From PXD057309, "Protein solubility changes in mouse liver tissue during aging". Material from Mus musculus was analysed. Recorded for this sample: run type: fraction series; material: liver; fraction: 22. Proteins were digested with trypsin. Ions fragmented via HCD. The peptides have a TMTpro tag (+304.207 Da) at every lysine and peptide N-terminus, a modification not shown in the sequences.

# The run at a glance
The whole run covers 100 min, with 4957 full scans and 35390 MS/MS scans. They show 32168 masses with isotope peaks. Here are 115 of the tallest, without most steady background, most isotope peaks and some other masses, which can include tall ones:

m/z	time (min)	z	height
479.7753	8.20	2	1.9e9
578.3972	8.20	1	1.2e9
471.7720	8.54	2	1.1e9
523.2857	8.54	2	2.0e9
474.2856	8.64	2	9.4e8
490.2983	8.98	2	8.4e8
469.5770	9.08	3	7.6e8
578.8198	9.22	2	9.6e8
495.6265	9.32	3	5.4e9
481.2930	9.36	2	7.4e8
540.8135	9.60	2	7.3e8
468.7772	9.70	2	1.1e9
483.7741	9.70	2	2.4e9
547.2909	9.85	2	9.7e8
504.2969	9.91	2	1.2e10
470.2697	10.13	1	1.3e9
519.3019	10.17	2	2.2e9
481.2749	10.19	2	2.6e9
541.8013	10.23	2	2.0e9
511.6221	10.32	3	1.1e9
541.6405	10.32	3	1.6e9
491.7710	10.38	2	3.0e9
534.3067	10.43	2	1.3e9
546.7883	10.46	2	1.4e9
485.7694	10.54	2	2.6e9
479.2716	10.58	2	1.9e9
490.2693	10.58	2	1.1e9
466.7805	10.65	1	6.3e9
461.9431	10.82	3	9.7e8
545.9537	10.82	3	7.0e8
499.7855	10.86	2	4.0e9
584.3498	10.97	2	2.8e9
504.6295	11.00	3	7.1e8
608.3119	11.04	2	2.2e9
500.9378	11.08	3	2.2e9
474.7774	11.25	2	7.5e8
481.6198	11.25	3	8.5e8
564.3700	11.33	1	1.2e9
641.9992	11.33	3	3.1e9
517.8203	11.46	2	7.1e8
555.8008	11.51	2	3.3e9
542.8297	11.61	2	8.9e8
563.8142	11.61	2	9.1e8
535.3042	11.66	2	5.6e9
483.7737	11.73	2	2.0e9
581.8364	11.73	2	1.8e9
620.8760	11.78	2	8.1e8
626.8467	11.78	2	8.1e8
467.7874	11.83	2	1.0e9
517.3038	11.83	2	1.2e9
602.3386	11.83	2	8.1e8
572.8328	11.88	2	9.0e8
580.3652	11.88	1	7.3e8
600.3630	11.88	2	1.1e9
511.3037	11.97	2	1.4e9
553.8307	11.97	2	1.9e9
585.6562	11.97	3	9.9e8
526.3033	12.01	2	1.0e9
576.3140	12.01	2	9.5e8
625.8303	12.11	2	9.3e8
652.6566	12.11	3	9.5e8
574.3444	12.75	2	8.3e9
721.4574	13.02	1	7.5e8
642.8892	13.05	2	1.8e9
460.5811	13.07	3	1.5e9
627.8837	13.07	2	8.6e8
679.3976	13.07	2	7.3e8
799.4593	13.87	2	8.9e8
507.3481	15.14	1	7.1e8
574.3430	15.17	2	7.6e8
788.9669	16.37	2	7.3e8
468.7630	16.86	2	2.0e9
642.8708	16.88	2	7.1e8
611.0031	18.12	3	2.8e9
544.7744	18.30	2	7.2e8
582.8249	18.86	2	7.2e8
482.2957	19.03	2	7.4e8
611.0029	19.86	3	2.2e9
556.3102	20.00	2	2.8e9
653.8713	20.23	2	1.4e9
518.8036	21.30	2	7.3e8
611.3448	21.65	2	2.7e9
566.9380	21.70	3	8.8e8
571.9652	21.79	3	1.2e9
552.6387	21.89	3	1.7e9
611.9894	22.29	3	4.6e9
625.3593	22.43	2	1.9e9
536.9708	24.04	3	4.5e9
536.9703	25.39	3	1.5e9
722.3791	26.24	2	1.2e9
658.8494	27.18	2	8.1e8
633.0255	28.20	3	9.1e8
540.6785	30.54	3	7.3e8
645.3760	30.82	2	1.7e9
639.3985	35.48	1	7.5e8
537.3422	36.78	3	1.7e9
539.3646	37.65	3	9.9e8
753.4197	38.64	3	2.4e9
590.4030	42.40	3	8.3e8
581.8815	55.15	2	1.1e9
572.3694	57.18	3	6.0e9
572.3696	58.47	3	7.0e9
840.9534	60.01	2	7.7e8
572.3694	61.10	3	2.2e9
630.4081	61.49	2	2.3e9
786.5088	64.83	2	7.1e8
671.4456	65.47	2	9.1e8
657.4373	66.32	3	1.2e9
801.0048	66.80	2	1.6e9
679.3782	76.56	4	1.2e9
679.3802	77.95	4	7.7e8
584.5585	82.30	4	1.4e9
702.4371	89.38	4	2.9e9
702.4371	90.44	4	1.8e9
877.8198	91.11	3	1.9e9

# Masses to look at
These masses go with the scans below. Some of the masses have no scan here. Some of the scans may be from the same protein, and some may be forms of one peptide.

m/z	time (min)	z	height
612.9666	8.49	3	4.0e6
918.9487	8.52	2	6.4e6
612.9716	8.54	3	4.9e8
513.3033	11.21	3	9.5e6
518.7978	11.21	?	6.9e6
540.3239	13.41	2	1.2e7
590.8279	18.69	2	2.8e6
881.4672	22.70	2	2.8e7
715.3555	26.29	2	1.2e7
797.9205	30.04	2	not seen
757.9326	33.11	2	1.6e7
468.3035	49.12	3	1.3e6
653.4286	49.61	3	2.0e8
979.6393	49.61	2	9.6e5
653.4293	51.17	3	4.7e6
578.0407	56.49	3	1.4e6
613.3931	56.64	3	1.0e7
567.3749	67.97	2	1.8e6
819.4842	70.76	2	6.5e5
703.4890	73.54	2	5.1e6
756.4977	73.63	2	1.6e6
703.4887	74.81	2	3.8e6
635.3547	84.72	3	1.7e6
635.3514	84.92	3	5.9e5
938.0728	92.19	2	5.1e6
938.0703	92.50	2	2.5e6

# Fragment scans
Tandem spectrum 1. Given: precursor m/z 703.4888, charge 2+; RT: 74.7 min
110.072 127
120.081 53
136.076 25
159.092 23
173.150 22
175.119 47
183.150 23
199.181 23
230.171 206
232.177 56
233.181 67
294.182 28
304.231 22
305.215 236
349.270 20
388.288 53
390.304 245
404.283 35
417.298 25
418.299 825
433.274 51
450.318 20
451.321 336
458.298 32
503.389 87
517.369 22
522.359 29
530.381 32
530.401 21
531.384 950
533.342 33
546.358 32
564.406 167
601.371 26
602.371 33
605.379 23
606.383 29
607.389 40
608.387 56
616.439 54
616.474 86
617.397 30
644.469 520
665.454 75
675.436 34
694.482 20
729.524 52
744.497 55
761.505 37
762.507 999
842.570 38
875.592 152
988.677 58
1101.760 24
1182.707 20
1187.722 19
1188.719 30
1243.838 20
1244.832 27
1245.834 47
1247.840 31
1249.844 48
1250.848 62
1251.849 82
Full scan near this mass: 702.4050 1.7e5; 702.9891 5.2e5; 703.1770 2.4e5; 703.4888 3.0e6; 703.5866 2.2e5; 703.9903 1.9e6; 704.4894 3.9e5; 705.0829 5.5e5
Rank 1: LIIPTLK
ID confidence: 90%
Also possible: LLLPTLK (prob. 10%)
What each peak is (top candidate):
762.51	y4
531.38	b2
418.30	b1
644.47	b3
451.32	y1
390.30	a1
305.22	cleaved tag
564.41	y2
875.59	y5
503.39	a2
616.47	a3
665.45	y3
988.68	y6
744.50	y4-H2O
842.57	b5
694.48	precursor-H2O 2+

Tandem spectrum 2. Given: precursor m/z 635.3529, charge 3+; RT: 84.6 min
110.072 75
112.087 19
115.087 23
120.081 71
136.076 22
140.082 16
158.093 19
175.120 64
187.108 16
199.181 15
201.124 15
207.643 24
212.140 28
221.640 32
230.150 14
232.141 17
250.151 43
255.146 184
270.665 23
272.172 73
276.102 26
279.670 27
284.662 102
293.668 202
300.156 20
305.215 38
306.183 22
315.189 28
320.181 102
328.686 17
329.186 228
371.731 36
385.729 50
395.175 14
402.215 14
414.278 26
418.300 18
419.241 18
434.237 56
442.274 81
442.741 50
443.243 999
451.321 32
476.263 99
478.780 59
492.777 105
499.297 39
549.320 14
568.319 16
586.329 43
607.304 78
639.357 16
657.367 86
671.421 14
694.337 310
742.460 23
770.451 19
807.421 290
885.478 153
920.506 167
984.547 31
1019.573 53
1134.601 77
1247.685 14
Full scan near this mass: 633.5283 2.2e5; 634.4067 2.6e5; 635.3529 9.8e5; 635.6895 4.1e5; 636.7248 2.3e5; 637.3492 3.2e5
Rank 1: HGSALDVLLSMGFPR
ID confidence: 99%
What each peak is:
443.24	b6 2+
694.34	y6
807.42	y7
329.19	b4 2+
293.67	b3 2+
255.15	y2-NH3
920.51	y8
885.48	b6
492.78	b7 2+
320.18	b4-H2O 2+
284.66	b3-H2O 2+
476.26	y4
657.37	b4
442.27	b1
607.30	y5
1134.60	y10
110.07	Imm-H
272.17	y2
120.08	Imm-F
175.12	y1
434.24	b6-H2O 2+
1019.57	y9
385.73	b5 2+
586.33	b3
250.15	b2 2+
499.30	b2
305.22	cleaved tag
221.64	b1 2+
984.55	b7
276.10	internal SMG
414.28	a1
742.46	a5
300.16	internal ALD
158.09	y1-NH3
112.09	Imm-R-NH3
770.45	b5
419.24	y3
639.36	b4-H2O
568.32	b3-H2O
201.12	internal LS
549.32	b8 2+
1247.69	y11
402.22	y3-NH3

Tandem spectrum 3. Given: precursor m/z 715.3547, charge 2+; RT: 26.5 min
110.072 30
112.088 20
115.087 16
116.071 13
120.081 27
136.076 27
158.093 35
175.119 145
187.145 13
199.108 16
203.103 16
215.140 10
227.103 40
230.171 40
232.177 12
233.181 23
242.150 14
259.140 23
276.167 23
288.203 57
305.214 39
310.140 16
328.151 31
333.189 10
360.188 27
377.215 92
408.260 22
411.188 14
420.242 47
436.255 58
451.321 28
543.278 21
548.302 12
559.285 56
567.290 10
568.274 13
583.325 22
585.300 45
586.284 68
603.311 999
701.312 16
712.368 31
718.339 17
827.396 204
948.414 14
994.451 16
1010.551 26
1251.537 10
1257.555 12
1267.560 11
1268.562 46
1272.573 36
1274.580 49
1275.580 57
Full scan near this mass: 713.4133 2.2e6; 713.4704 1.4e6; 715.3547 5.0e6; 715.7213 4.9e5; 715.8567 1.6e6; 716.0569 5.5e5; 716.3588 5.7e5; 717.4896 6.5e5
Rank 1: MFEDPETTR
ID confidence: 99%
What each peak is:
603.31	y5
827.40	b4
175.12	y1
377.22	y3
586.28	y5-NH3
436.26	b1
585.30	y5-H2O
227.10	internal PE
305.21	cleaved tag
158.09	y1-NH3
712.37	b3
328.15	internal PET
120.08	Imm-F
360.19	y3-NH3
276.17	y2
259.14	y2-NH3
408.26	a1
583.33	b2
112.09	Imm-R-NH3
718.34	y6
310.14	internal PET-H2O
199.11	internal PE-CO
701.31	y6-NH3
203.10	internal TT
994.45	y8

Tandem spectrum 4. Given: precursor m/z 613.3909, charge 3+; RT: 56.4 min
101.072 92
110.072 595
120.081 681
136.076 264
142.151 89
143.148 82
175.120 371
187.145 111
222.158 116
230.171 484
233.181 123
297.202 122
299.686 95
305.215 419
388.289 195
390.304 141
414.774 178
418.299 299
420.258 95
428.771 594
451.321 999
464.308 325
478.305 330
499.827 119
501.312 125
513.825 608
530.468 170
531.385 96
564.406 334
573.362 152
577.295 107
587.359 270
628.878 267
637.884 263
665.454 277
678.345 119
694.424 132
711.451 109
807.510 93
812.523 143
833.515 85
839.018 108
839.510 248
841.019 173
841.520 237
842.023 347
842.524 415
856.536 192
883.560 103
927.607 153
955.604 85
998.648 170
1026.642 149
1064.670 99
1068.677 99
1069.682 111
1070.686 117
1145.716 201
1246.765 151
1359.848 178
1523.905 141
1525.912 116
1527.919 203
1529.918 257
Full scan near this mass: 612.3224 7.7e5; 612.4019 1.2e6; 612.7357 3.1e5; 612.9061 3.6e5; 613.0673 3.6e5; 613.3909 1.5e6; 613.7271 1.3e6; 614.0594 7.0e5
Rank 1: RGPLQVAFTIK
ID confidence: 99%
What each peak is:
451.32	y1
120.08	Imm-F
513.83	b7 2+
428.77	b5 2+
305.22	cleaved tag
564.41	y2
478.31	b6 2+
665.45	y3
587.36	b8 2+
628.88	b9-H2O 2+
637.88	b9 2+
839.51	b5-NH3
856.54	b5
1359.85	y10-H2O
998.65	a7
927.61	a6
1026.64	b7
812.52	y4
694.42	b10 2+
501.31	b2-NH3
711.45	b4-NH3
883.56	y5
299.69	b3-NH3 2+
420.26	b5-NH3 2+
101.07	Imm-Q
955.60	b6

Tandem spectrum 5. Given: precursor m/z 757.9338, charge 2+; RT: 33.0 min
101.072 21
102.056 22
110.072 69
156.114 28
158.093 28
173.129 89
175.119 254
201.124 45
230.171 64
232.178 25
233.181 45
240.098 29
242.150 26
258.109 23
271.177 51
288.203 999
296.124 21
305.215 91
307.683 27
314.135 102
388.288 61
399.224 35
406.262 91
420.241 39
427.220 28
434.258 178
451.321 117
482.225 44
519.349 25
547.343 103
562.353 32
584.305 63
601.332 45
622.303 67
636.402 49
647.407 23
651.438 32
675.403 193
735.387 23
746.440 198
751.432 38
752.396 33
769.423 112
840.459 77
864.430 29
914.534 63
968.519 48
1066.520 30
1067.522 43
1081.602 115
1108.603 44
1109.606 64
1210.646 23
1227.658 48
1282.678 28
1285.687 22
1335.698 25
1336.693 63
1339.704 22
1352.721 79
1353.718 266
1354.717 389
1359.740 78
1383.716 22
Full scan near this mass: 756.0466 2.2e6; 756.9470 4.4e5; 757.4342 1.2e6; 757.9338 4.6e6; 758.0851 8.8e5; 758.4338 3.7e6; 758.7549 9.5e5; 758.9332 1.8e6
Rank 1: EIQAPAPTDIR
ID confidence: 99%
What each peak is:
288.20	y2
175.12	y1
746.44	b4
675.40	b3
434.26	b1
1081.60	y10
769.42	y7
547.34	b2
314.14	internal PTD
406.26	a1
305.22	cleaved tag
840.46	y8
584.31	y5-NH3
914.53	b6
271.18	y2-NH3
968.52	y9
1227.66	b9
601.33	y5
482.23	internal PAPTD
752.40	y7-NH3
158.09	y1-NH3
427.22	internal PTDI
242.15	internal IQ
519.35	a2
647.41	a3
102.06	Imm-E
296.12	internal PTD-H2O
101.07	Imm-Q

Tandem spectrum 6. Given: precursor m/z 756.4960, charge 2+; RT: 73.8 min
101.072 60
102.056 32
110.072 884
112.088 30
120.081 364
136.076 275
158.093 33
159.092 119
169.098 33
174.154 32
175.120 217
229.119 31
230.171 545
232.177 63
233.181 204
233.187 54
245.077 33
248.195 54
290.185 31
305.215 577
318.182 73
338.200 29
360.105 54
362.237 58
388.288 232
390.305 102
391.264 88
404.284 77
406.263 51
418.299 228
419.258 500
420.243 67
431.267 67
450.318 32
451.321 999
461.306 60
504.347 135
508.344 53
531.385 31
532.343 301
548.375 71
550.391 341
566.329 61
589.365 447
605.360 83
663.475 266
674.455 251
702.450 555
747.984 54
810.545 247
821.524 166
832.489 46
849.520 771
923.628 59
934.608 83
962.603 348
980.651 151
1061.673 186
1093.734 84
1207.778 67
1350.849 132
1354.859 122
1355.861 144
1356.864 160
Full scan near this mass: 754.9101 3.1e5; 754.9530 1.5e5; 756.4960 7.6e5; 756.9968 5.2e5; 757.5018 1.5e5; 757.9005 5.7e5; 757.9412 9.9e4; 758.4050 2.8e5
Rank 1: NLGLFIVK
ID confidence: 99%
What each peak is:
451.32	y1
849.52	b5
305.22	cleaved tag
702.45	b4
419.26	b1
589.37	b3
120.08	Imm-F
962.60	b6
550.39	y2
532.34	b2
663.48	y3
674.46	a4
810.55	y4
1061.67	b7
821.52	a5
980.65	y6
504.35	a2
391.26	a1
1093.73	y7
934.61	a6
318.18	internal GLF
431.27	internal LGLF
923.63	y5
747.98	precursor-NH3 2+
832.49	b5-NH3

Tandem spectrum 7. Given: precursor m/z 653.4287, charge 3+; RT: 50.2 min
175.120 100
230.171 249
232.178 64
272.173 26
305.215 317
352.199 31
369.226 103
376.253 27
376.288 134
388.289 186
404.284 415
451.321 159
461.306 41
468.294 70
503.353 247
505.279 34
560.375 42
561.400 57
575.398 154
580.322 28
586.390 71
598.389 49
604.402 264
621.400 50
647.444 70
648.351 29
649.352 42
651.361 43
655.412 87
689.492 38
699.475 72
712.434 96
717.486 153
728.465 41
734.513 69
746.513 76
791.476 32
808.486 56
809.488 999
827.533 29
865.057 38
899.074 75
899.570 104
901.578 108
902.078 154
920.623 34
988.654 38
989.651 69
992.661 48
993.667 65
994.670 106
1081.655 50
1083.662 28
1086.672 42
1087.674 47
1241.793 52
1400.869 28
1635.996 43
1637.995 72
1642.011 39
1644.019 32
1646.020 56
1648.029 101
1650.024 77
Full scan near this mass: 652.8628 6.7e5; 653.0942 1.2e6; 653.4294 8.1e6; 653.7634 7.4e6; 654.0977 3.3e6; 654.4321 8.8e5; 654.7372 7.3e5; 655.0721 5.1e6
Rank 1: VVTIKPGGFK
ID confidence: 99%
What each peak is:
809.49	y5
404.28	b1
305.22	cleaved tag
604.40	b3
503.35	b2
451.32	y1
575.40	b5 2+
717.49	b4
376.29	a1
712.43	y4
655.41	y3
746.51	internal VTIK
699.48	b4-H2O
586.39	b3-H2O
647.44	internal TIK
1241.79	y6
621.40	y6 2+
598.39	y2
728.47	y8 2+
689.49	a4

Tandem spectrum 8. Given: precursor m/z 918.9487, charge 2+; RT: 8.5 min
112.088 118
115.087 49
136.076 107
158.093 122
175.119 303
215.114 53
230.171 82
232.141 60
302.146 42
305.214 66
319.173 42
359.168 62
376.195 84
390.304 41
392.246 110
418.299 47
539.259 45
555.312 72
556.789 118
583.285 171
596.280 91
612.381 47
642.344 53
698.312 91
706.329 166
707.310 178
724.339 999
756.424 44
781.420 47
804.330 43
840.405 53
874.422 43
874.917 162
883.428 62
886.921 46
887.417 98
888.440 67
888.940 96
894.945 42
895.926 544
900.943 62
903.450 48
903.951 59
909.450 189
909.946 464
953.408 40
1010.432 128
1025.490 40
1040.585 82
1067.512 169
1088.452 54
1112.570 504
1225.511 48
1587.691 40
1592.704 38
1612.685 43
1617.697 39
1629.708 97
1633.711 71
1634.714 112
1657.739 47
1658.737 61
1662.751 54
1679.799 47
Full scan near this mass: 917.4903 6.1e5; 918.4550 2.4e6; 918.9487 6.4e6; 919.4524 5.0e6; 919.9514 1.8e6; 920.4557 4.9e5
Rank 1: IGHHSTSDDSSAYR
ID confidence: 90%
What each peak is:
909.95	precursor-H2O 2+
175.12	y1
583.29	y5
158.09	y1-NH3
112.09	Imm-R-NH3
136.08	Imm-Y
698.31	y6
305.21	cleaved tag
1088.45	y10
1225.51	y11
612.38	b3
418.30	b1
390.30	a1

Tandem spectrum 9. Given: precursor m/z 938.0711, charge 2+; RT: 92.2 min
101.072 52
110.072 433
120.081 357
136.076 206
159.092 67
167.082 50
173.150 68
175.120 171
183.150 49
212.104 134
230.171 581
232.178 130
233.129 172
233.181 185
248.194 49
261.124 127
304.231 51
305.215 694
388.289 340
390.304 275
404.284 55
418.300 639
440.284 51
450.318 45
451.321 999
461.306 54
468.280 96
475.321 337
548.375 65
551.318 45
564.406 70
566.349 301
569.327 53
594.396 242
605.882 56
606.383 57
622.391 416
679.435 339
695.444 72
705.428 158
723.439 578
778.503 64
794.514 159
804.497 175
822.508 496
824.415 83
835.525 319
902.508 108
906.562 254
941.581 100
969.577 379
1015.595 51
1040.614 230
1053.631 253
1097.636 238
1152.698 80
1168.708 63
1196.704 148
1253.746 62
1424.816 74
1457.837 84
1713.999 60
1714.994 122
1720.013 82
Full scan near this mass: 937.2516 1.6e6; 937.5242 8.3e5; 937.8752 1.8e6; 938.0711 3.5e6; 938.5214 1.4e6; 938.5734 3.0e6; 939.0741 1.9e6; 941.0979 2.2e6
Rank 1: LGFTVFAGVLDK
ID confidence: 99%
What each peak is:
451.32	y1
305.22	cleaved tag
418.30	b1
723.44	b4
822.51	b5
622.39	b3
969.58	b6
120.08	Imm-F
679.44	y3
475.32	b2
835.53	y5
566.35	y2
390.30	a1
906.56	y6
1053.63	y7
594.40	a3
1097.64	b8
1040.61	b7
804.50	b5-H2O
794.51	a5
705.43	b4-H2O
1196.70	b9
941.58	a6
1457.84	y11
1152.70	y8
1424.82	b11
695.44	a4
778.50	y4
1168.71	a9
1253.75	y9

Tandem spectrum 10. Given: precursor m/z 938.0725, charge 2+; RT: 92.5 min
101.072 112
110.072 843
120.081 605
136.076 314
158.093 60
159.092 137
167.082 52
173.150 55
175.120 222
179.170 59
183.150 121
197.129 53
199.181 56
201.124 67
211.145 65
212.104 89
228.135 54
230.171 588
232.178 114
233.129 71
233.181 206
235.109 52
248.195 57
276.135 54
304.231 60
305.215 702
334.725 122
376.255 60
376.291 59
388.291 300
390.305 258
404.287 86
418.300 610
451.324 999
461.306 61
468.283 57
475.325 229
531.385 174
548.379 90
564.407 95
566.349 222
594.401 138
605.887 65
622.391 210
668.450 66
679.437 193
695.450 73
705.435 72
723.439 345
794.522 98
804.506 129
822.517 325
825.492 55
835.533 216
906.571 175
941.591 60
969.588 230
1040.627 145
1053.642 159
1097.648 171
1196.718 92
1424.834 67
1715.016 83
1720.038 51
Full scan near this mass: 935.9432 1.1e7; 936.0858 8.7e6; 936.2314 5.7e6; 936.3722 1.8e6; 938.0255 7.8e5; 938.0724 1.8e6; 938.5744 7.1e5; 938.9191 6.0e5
Same precursor as scan 9 and at about the same time. The peaks in common include that scan's b9, b11, y1, y2, y3, y5, y6 and y7.
Rank 1: LGFTVFAGVLDK
ID confidence: 99%
What each peak is:
451.32	y1
418.30	b1
120.08	Imm-F
723.44	b4
822.52	b5
390.31	a1
969.59	b6
475.33	b2
566.35	y2
835.53	y5
622.39	b3
679.44	y3
906.57	y6
1097.65	b8
1053.64	y7
1040.63	b7
594.40	a3
804.51	b5-H2O
794.52	a5
1196.72	b9
695.45	a4
705.44	b4-H2O
1424.83	b11
201.12	internal TV
941.59	a6

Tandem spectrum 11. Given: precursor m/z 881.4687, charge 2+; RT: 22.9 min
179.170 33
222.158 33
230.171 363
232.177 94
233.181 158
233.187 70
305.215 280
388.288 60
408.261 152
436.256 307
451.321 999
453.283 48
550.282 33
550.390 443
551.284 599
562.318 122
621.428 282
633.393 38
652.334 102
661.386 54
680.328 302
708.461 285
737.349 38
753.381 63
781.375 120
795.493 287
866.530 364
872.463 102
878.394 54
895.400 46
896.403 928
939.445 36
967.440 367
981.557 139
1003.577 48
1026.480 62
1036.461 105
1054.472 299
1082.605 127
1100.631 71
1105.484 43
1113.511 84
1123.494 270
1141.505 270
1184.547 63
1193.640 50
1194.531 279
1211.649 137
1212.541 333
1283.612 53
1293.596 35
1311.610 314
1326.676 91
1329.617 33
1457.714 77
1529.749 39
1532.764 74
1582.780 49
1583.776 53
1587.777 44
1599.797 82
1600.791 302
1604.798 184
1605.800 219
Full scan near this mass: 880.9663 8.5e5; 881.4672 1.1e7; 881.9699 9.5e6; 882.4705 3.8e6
Rank 1: MDETDASSAVK
ID confidence: 99%
What each peak is:
451.32	y1
896.40	b5
551.28	b2
550.39	y2
967.44	b6
866.53	y6
1212.54	b9
1311.61	b10
436.26	b1
680.33	b3
1054.47	b7
795.49	y5
708.46	y4
621.43	y3
305.22	cleaved tag
1194.53	b9-H2O
1123.49	b8-H2O
1141.51	b8
408.26	a1
981.56	y7
1211.65	y9
1082.61	y8
781.38	b4
1036.46	b7-H2O
652.33	a3
872.46	precursor-H2O 2+
1326.68	y10
1113.51	a8
1184.55	a9
753.38	a4
1026.48	a7
878.39	b5-H2O
1283.61	a10
1193.64	y9-H2O
939.45	a6
1293.60	b10-H2O

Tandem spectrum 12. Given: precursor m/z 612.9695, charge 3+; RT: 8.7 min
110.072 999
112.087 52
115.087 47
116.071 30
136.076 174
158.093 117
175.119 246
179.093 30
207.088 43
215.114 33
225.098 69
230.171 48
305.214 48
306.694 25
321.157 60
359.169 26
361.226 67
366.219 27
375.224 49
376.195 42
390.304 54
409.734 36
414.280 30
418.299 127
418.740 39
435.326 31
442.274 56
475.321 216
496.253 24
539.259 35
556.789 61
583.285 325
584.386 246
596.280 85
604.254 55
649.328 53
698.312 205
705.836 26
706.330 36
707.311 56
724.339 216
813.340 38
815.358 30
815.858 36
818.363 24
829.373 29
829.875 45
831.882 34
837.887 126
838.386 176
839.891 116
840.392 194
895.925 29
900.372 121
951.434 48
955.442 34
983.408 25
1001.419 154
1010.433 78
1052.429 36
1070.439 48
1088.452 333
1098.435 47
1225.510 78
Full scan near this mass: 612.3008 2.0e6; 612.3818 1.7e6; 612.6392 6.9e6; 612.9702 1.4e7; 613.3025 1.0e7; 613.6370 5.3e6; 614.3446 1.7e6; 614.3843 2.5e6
Same neutral mass as scan 8, in a different charge state and at about the same time. Shared peaks include that scan's b1, y1, y5, y6, y10 and y11.
Rank 1: IGHHSTSDDSSAYR
ID confidence: 99%
What each peak is:
110.07	Imm-H
1088.45	y10
583.29	y5
584.39	a3
175.12	y1
475.32	b2
698.31	y6
136.08	Imm-Y
1001.42	y9
418.30	b1
900.37	y8
158.09	y1-NH3
1225.51	y11
225.10	internal HS
321.16	y2-NH3
604.25	y11-H2O 2+
390.30	a1
112.09	Imm-R-NH3
375.22	b4 2+
1070.44	y10-H2O
305.21	cleaved tag
207.09	internal HS-H2O
418.74	b5 2+
813.34	y7
409.73	b5-H2O 2+
831.88	b13 2+
366.22	b4-H2O 2+
705.84	b11-H2O 2+
983.41	y9-H2O
306.69	b3 2+
496.25	y4

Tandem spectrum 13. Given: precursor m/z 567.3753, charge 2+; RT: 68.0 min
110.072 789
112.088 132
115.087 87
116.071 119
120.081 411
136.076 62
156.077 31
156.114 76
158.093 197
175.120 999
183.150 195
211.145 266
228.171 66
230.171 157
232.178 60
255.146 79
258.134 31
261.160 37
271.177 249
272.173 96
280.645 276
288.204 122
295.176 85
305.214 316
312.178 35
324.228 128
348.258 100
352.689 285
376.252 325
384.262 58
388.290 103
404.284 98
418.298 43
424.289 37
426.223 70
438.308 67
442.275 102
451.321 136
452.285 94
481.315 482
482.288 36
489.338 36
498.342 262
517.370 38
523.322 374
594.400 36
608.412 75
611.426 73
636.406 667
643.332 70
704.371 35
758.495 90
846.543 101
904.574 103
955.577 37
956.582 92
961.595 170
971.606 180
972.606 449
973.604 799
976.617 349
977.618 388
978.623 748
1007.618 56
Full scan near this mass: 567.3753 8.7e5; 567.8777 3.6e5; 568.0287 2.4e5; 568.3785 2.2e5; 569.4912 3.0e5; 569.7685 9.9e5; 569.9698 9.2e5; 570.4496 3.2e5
Rank 1: AFLPLLR
ID confidence: 98%
What each peak is:
175.12	y1
636.41	b3
481.32	y4-NH3
120.08	Imm-F
523.32	b2
376.25	b1
305.21	cleaved tag
498.34	y4
271.18	y2-NH3
158.09	y1-NH3
112.09	Imm-R-NH3
324.23	internal LPL
288.20	y2
846.54	b5
348.26	a1
758.50	y6
608.41	a3
611.43	y5
384.26	y3-NH3
594.40	y5-NH3

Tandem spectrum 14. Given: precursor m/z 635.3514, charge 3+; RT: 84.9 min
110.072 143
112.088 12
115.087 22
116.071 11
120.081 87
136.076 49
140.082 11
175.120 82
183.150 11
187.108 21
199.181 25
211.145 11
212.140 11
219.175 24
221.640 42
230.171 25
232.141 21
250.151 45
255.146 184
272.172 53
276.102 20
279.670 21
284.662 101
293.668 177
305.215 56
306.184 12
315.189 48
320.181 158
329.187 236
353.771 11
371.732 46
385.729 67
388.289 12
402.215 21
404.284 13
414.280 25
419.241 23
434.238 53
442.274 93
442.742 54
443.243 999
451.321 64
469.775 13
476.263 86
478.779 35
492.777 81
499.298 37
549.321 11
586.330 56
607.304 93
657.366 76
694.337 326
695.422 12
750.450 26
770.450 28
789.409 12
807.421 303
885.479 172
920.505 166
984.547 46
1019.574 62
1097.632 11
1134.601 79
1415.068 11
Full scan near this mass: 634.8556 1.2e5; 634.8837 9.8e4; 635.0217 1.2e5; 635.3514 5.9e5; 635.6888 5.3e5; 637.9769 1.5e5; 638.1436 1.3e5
Same precursor as scan 2 and at about the same time. Shared peaks include scan 2's y3, y4, y5, y6, y7, y8, y9 and y10.
Rank 1: HGSALDVLLSMGFPR
ID confidence: 99%
What each peak is:
443.24	b6 2+
694.34	y6
807.42	y7
329.19	b4 2+
255.15	y2-NH3
293.67	b3 2+
885.48	b6
920.51	y8
320.18	b4-H2O 2+
110.07	Imm-H
284.66	b3-H2O 2+
607.30	y5
442.27	b1
120.08	Imm-F
476.26	y4
175.12	y1
492.78	b7 2+
1134.60	y10
657.37	b4
385.73	b5 2+
1019.57	y9
305.22	cleaved tag
586.33	b3
434.24	b6-H2O 2+
272.17	y2
984.55	b7
250.15	b2 2+
221.64	b1 2+
499.30	b2
770.45	b5
414.28	a1
419.24	y3
402.22	y3-NH3
276.10	internal SMG
789.41	y7-H2O
112.09	Imm-R-NH3
549.32	b8 2+
1097.63	b8

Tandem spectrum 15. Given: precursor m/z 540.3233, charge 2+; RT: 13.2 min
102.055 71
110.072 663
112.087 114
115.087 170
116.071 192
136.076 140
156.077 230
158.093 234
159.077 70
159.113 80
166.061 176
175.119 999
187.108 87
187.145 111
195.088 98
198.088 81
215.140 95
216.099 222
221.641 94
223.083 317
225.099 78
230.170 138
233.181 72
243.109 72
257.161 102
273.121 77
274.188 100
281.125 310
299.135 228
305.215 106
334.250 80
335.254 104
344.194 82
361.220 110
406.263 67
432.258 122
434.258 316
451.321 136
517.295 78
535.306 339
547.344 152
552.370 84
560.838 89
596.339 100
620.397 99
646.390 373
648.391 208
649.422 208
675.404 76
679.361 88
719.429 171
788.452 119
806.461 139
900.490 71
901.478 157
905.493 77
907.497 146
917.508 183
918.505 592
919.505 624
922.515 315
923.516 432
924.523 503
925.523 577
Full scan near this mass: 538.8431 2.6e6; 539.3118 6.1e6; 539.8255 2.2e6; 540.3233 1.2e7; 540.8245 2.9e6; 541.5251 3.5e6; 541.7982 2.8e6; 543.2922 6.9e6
Rank 1: ETIASVR
ID confidence: 99%
What each peak is:
175.12	y1
646.39	y6
535.31	b2
434.26	b1
158.09	y1-NH3
648.39	b3
719.43	b4
806.46	b5
432.26	y4
788.45	b5-H2O
112.09	Imm-R-NH3
361.22	y3
305.22	cleaved tag
257.16	y2-NH3
274.19	y2
620.40	a3
344.19	y3-NH3
517.30	b2-H2O
102.06	Imm-E
406.26	a1

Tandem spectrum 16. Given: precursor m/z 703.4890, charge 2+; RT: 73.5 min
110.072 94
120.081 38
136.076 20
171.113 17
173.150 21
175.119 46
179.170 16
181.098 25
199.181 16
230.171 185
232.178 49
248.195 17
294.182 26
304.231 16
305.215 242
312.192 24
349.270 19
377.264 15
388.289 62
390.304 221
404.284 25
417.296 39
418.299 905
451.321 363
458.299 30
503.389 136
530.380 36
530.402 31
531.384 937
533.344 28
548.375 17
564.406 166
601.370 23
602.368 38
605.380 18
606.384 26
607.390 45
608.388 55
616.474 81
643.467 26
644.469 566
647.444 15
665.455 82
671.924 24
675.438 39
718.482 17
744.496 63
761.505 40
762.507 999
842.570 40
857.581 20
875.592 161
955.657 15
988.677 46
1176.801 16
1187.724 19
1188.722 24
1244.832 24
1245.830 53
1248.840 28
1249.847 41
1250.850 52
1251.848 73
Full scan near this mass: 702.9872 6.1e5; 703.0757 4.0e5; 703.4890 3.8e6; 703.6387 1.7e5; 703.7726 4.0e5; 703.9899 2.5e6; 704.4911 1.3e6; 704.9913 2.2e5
Same precursor as scan 1. The peaks in common include that scan's b3, b5, y1, y2, y3, y4, y5 and y6.
Rank 1: LIIPTLK
ID confidence: 90%
Also possible: LLLPTLK (prob. 10%)
What each peak is (top candidate):
762.51	y4
531.38	b2
418.30	b1
644.47	b3
451.32	y1
305.22	cleaved tag
390.30	a1
564.41	y2
875.59	y5
503.39	a2
665.46	y3
616.47	a3
744.50	y4-H2O
988.68	y6
842.57	b5
294.18	internal IPT-H2O
312.19	internal IPT
857.58	y5-H2O
647.44	y3-H2O
955.66	b6

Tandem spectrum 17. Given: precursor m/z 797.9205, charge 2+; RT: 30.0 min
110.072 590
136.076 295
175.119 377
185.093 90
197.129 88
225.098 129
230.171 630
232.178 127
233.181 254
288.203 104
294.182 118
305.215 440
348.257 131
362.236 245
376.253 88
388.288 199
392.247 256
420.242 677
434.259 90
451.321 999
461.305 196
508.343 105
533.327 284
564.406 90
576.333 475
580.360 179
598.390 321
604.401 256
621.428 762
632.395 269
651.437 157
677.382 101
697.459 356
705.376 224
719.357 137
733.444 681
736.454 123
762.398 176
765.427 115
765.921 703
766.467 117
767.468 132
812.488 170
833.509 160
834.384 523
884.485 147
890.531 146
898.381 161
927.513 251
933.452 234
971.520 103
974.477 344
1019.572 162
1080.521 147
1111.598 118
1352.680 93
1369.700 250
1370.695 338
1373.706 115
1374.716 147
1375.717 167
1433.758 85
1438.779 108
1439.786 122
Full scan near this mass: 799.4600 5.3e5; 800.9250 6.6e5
Rank 1: DM[+15.9949]TDDVFK
ID confidence: 99%
What each peak is:
451.32	y1
765.92	precursor-CH4SO 2+
420.24	b1
834.38	b5-CH4SO
305.22	cleaved tag
697.46	y3
598.39	y2
392.25	a1
927.51	y5
933.45	b6-CH4SO
812.49	y4
898.38	b5
1080.52	b7-CH4SO
719.36	b4-CH4SO
1111.60	y7-CH4SO

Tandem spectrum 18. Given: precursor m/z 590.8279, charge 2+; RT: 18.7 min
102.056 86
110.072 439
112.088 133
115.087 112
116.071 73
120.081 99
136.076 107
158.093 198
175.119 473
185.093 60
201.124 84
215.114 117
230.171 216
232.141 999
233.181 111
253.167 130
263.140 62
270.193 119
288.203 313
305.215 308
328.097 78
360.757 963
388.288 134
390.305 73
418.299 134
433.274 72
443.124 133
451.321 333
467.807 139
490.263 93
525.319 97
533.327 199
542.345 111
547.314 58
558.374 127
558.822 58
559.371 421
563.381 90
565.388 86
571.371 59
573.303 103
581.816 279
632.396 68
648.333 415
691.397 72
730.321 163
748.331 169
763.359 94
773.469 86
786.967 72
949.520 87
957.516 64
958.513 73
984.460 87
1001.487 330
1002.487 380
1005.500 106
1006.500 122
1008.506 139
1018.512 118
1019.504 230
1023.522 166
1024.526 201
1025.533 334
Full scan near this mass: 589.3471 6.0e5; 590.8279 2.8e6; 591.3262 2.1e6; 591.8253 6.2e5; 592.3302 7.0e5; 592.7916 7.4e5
Rank 1: IDVTTDGR
ID confidence: 90%
What each peak is:
232.14	y2
175.12	y1
648.33	y6
305.22	cleaved tag
533.33	b2
158.09	y1-NH3
418.30	b1
112.09	Imm-R-NH3
215.11	y2-NH3
763.36	y7
949.52	b6
390.31	a1
632.40	b3

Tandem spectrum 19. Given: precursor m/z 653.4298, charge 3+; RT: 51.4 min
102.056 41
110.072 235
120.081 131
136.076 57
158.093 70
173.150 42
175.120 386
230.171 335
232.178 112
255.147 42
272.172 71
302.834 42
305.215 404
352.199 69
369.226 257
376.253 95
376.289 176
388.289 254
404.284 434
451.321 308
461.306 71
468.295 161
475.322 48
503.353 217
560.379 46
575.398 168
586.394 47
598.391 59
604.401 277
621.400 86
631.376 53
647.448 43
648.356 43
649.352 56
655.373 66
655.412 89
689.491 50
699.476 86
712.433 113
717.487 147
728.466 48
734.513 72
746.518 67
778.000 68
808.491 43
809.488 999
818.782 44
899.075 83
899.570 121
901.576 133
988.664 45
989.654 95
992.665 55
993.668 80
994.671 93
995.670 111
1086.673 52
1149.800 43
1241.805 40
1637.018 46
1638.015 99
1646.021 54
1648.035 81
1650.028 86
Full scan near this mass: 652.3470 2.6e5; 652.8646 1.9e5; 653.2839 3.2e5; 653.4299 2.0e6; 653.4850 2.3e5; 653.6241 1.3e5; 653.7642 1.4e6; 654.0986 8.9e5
The same precursor as scan 7. The peaks in common include scan 7's b5 2+, y1, y2, y3, y4, y5, y6 2+ and y8 2+.
Rank 1: VVTIKPGGFK
ID confidence: 99%
What each peak is:
809.49	y5
404.28	b1
305.22	cleaved tag
451.32	y1
604.40	b3
503.35	b2
376.29	a1
575.40	b5 2+
717.49	b4
120.08	Imm-F
712.43	y4
655.41	y3
699.48	b4-H2O
621.40	y6 2+
778.00	y9 2+
598.39	y2
689.49	a4
728.47	y8 2+
586.39	b3-H2O
647.45	internal TIK
1149.80	b5

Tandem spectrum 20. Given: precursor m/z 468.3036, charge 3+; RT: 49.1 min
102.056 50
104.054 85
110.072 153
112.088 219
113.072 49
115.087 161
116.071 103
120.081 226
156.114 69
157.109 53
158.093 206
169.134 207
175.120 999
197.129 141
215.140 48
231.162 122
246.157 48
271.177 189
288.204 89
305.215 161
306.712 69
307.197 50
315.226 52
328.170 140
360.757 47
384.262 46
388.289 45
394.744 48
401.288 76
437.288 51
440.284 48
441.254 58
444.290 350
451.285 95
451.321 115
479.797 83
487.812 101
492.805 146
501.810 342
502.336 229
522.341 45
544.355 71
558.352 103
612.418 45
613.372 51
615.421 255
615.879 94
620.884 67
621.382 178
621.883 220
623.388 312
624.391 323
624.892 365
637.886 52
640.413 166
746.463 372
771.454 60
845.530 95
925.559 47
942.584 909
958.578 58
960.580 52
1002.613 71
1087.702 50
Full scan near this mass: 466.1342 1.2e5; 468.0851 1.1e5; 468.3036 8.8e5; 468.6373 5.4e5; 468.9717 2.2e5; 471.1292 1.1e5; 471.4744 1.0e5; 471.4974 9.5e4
Rank 1: RPVMLTLLR
ID confidence: 99%
What each peak is:
175.12	y1
942.58	y8
746.46	y6
501.81	b6 2+
615.42	y5
502.34	y4
112.09	Imm-R-NH3
169.13	internal PV-CO
158.09	y1-NH3
271.18	y2-NH3
640.41	b3-NH3
305.22	cleaved tag
492.81	b6-H2O 2+
197.13	internal PV
328.17	internal PVM
231.16	b1 2+
558.35	b7 2+
845.53	y7
451.29	b5 2+
288.20	y2
104.05	Imm-M
401.29	y3
1002.61	b6
771.45	b4-NH3
441.25	internal PVML
157.11	y1-H2O
394.74	b4 2+
215.14	internal LT
925.56	y8-NH3
384.26	y3-NH3

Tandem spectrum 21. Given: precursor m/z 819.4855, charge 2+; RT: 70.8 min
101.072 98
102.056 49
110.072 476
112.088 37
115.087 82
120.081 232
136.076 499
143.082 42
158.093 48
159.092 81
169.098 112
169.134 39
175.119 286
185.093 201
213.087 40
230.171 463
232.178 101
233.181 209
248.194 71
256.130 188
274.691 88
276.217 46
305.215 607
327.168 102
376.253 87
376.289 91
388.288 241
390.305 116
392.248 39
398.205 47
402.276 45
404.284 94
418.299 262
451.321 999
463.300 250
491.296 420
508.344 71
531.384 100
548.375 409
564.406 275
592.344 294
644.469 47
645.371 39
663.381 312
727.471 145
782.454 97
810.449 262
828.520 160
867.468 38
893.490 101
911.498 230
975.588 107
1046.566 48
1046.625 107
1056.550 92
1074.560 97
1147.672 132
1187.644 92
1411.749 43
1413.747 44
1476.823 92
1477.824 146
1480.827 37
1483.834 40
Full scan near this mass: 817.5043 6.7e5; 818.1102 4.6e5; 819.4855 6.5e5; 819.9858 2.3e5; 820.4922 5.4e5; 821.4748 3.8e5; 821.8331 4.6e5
Rank 1: WTAFTYLK
ID confidence: 99%
What each peak is:
451.32	y1
305.22	cleaved tag
136.08	Imm-Y
491.30	b1
663.38	b3
592.34	b2
564.41	y2
810.45	b4
463.30	a1
120.08	Imm-F
911.50	b5
828.52	y4
727.47	y3
1147.67	y7
975.59	y5
1046.63	y6
893.49	b5-H2O
782.45	a4
1074.56	b6
1056.55	b6-H2O
1187.64	b7
159.09	Imm-W
1046.57	a6
645.37	b3-H2O

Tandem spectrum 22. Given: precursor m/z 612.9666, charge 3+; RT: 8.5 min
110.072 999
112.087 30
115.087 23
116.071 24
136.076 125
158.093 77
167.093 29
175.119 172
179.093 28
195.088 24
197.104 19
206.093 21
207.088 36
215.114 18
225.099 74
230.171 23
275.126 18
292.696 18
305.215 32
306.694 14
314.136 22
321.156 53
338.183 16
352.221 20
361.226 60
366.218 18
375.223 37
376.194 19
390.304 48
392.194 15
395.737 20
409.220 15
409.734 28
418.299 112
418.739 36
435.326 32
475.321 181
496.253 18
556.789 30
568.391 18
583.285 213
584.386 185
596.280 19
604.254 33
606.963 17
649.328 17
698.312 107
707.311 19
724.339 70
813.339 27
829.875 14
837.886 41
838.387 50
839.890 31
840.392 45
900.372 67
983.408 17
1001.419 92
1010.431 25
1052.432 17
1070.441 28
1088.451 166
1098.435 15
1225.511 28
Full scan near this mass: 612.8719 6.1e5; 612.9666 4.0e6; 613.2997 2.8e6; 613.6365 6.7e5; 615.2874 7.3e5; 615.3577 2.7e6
The same neutral mass as scan 8, at another charge and at about the same time. Shared peaks include scan 8's b1, y1, y5, y6, y10 and y11.
Rank 1: IGHHSTSDDSSAYR
ID confidence: 99%
What each peak is:
110.07	Imm-H
583.29	y5
584.39	a3
475.32	b2
175.12	y1
1088.45	y10
136.08	Imm-Y
418.30	b1
698.31	y6
1001.42	y9
158.09	y1-NH3
225.10	internal HS
900.37	y8
321.16	y2-NH3
390.30	a1
375.22	b4 2+
207.09	internal HS-H2O
418.74	b5 2+
604.25	y11-H2O 2+
305.22	cleaved tag
112.09	Imm-R-NH3
167.09	internal GH-CO
409.73	b5-H2O 2+
1225.51	y11
1070.44	y10-H2O
813.34	y7
195.09	internal GH
197.10	internal HS-CO
275.13	internal HH
496.25	y4
366.22	b4-H2O 2+
983.41	y9-H2O
606.96	precursor-H2O 3+
338.18	y2
392.19	y3-NH3
409.22	y3
306.69	b3 2+

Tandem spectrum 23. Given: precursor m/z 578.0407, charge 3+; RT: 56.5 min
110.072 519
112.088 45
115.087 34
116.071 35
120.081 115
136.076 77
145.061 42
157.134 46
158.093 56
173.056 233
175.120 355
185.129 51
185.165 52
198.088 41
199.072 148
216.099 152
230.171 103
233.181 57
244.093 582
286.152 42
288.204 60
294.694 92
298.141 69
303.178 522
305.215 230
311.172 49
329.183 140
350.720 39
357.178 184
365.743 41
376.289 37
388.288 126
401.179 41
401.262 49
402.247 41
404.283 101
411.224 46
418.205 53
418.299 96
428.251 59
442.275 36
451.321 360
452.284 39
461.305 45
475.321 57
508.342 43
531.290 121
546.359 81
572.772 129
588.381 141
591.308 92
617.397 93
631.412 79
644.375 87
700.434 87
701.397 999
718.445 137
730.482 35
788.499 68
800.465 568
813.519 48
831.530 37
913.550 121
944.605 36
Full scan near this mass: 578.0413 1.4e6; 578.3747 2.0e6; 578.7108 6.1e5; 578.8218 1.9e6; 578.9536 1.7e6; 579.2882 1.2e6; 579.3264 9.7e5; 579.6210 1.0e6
Rank 1: VAAATLLSLHK
ID confidence: 99%
What each peak is:
110.07	Imm-H
451.32	y1
305.22	cleaved tag
588.38	y2
718.45	b5
404.28	b1
617.40	b4
294.69	y2 2+
700.43	b5-H2O
546.36	b3
788.50	y4
475.32	b2
813.52	b6-H2O
376.29	a1
831.53	b6
944.61	b7

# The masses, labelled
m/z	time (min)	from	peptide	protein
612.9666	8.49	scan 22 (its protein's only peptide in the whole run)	IGHHSTSDDSSAYR	Bckdha (rests on one peptide)
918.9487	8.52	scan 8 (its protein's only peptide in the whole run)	IGHHSTSDDSSAYR	Bckdha (rests on one peptide)
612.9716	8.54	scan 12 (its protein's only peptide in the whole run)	IGHHSTSDDSSAYR	Bckdha (rests on one peptide)
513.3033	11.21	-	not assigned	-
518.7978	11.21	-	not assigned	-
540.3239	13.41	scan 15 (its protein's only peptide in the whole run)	ETIASVR	Polr2d (rests on one peptide)
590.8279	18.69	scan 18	IDVTTDGR	Trnt1
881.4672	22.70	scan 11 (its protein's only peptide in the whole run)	MDETDASSAVK	Tardbp (rests on one peptide)
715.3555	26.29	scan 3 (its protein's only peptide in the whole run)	MFEDPETTR	Eif3e (rests on one peptide)
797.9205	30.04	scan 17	DM[+15.9949]TDDVFK	Ftcd
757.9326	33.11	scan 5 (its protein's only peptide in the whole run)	EIQAPAPTDIR	Rrp9 (rests on one peptide)
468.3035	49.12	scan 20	RPVMLTLLR	Huwe1
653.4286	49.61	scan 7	VVTIKPGGFK	Hsd17b2
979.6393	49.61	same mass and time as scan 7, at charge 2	VVTIKPGGFK	Hsd17b2
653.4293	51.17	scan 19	VVTIKPGGFK	Hsd17b2
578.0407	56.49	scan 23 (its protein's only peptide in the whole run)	VAAATLLSLHK	Spata2 (rests on one peptide)
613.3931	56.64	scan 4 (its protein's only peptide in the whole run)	RGPLQVAFTIK	Fdxr (rests on one peptide)
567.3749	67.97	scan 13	AFLPLLR	Hsd17b2
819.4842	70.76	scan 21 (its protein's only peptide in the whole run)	WTAFTYLK	Med24 (rests on one peptide)
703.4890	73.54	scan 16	LIIPTLK	Hsd17b2 (or a close relative)
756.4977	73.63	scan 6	NLGLFIVK	Trnt1
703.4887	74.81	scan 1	LIIPTLK	Hsd17b2 (or a close relative)
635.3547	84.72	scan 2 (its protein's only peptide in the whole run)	HGSALDVLLSMGFPR	Ubash3b (rests on one peptide)
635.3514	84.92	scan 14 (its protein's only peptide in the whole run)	HGSALDVLLSMGFPR	Ubash3b (rests on one peptide)
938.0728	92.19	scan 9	LGFTVFAGVLDK	Hsd17b2
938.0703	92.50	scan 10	LGFTVFAGVLDK	Hsd17b2

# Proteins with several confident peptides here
- Scans 1, 7, 9, 10, 13, 16 and 19: 4 peptides of Estradiol 17-beta-dehydrogenase 2 (Hsd17b2, P51658). These scans cover residues 106-117, 203-209, 258-267 and 306-312 of its 381 residues. 1 of the peptides could also come from a close relative.
- Scans 6 and 18: 2 peptides of CCA tRNA nucleotidyltransferase 1, mitochondrial (Trnt1, Q8K1J6). These scans cover residues 127-134 and 321-328 of its 434 residues.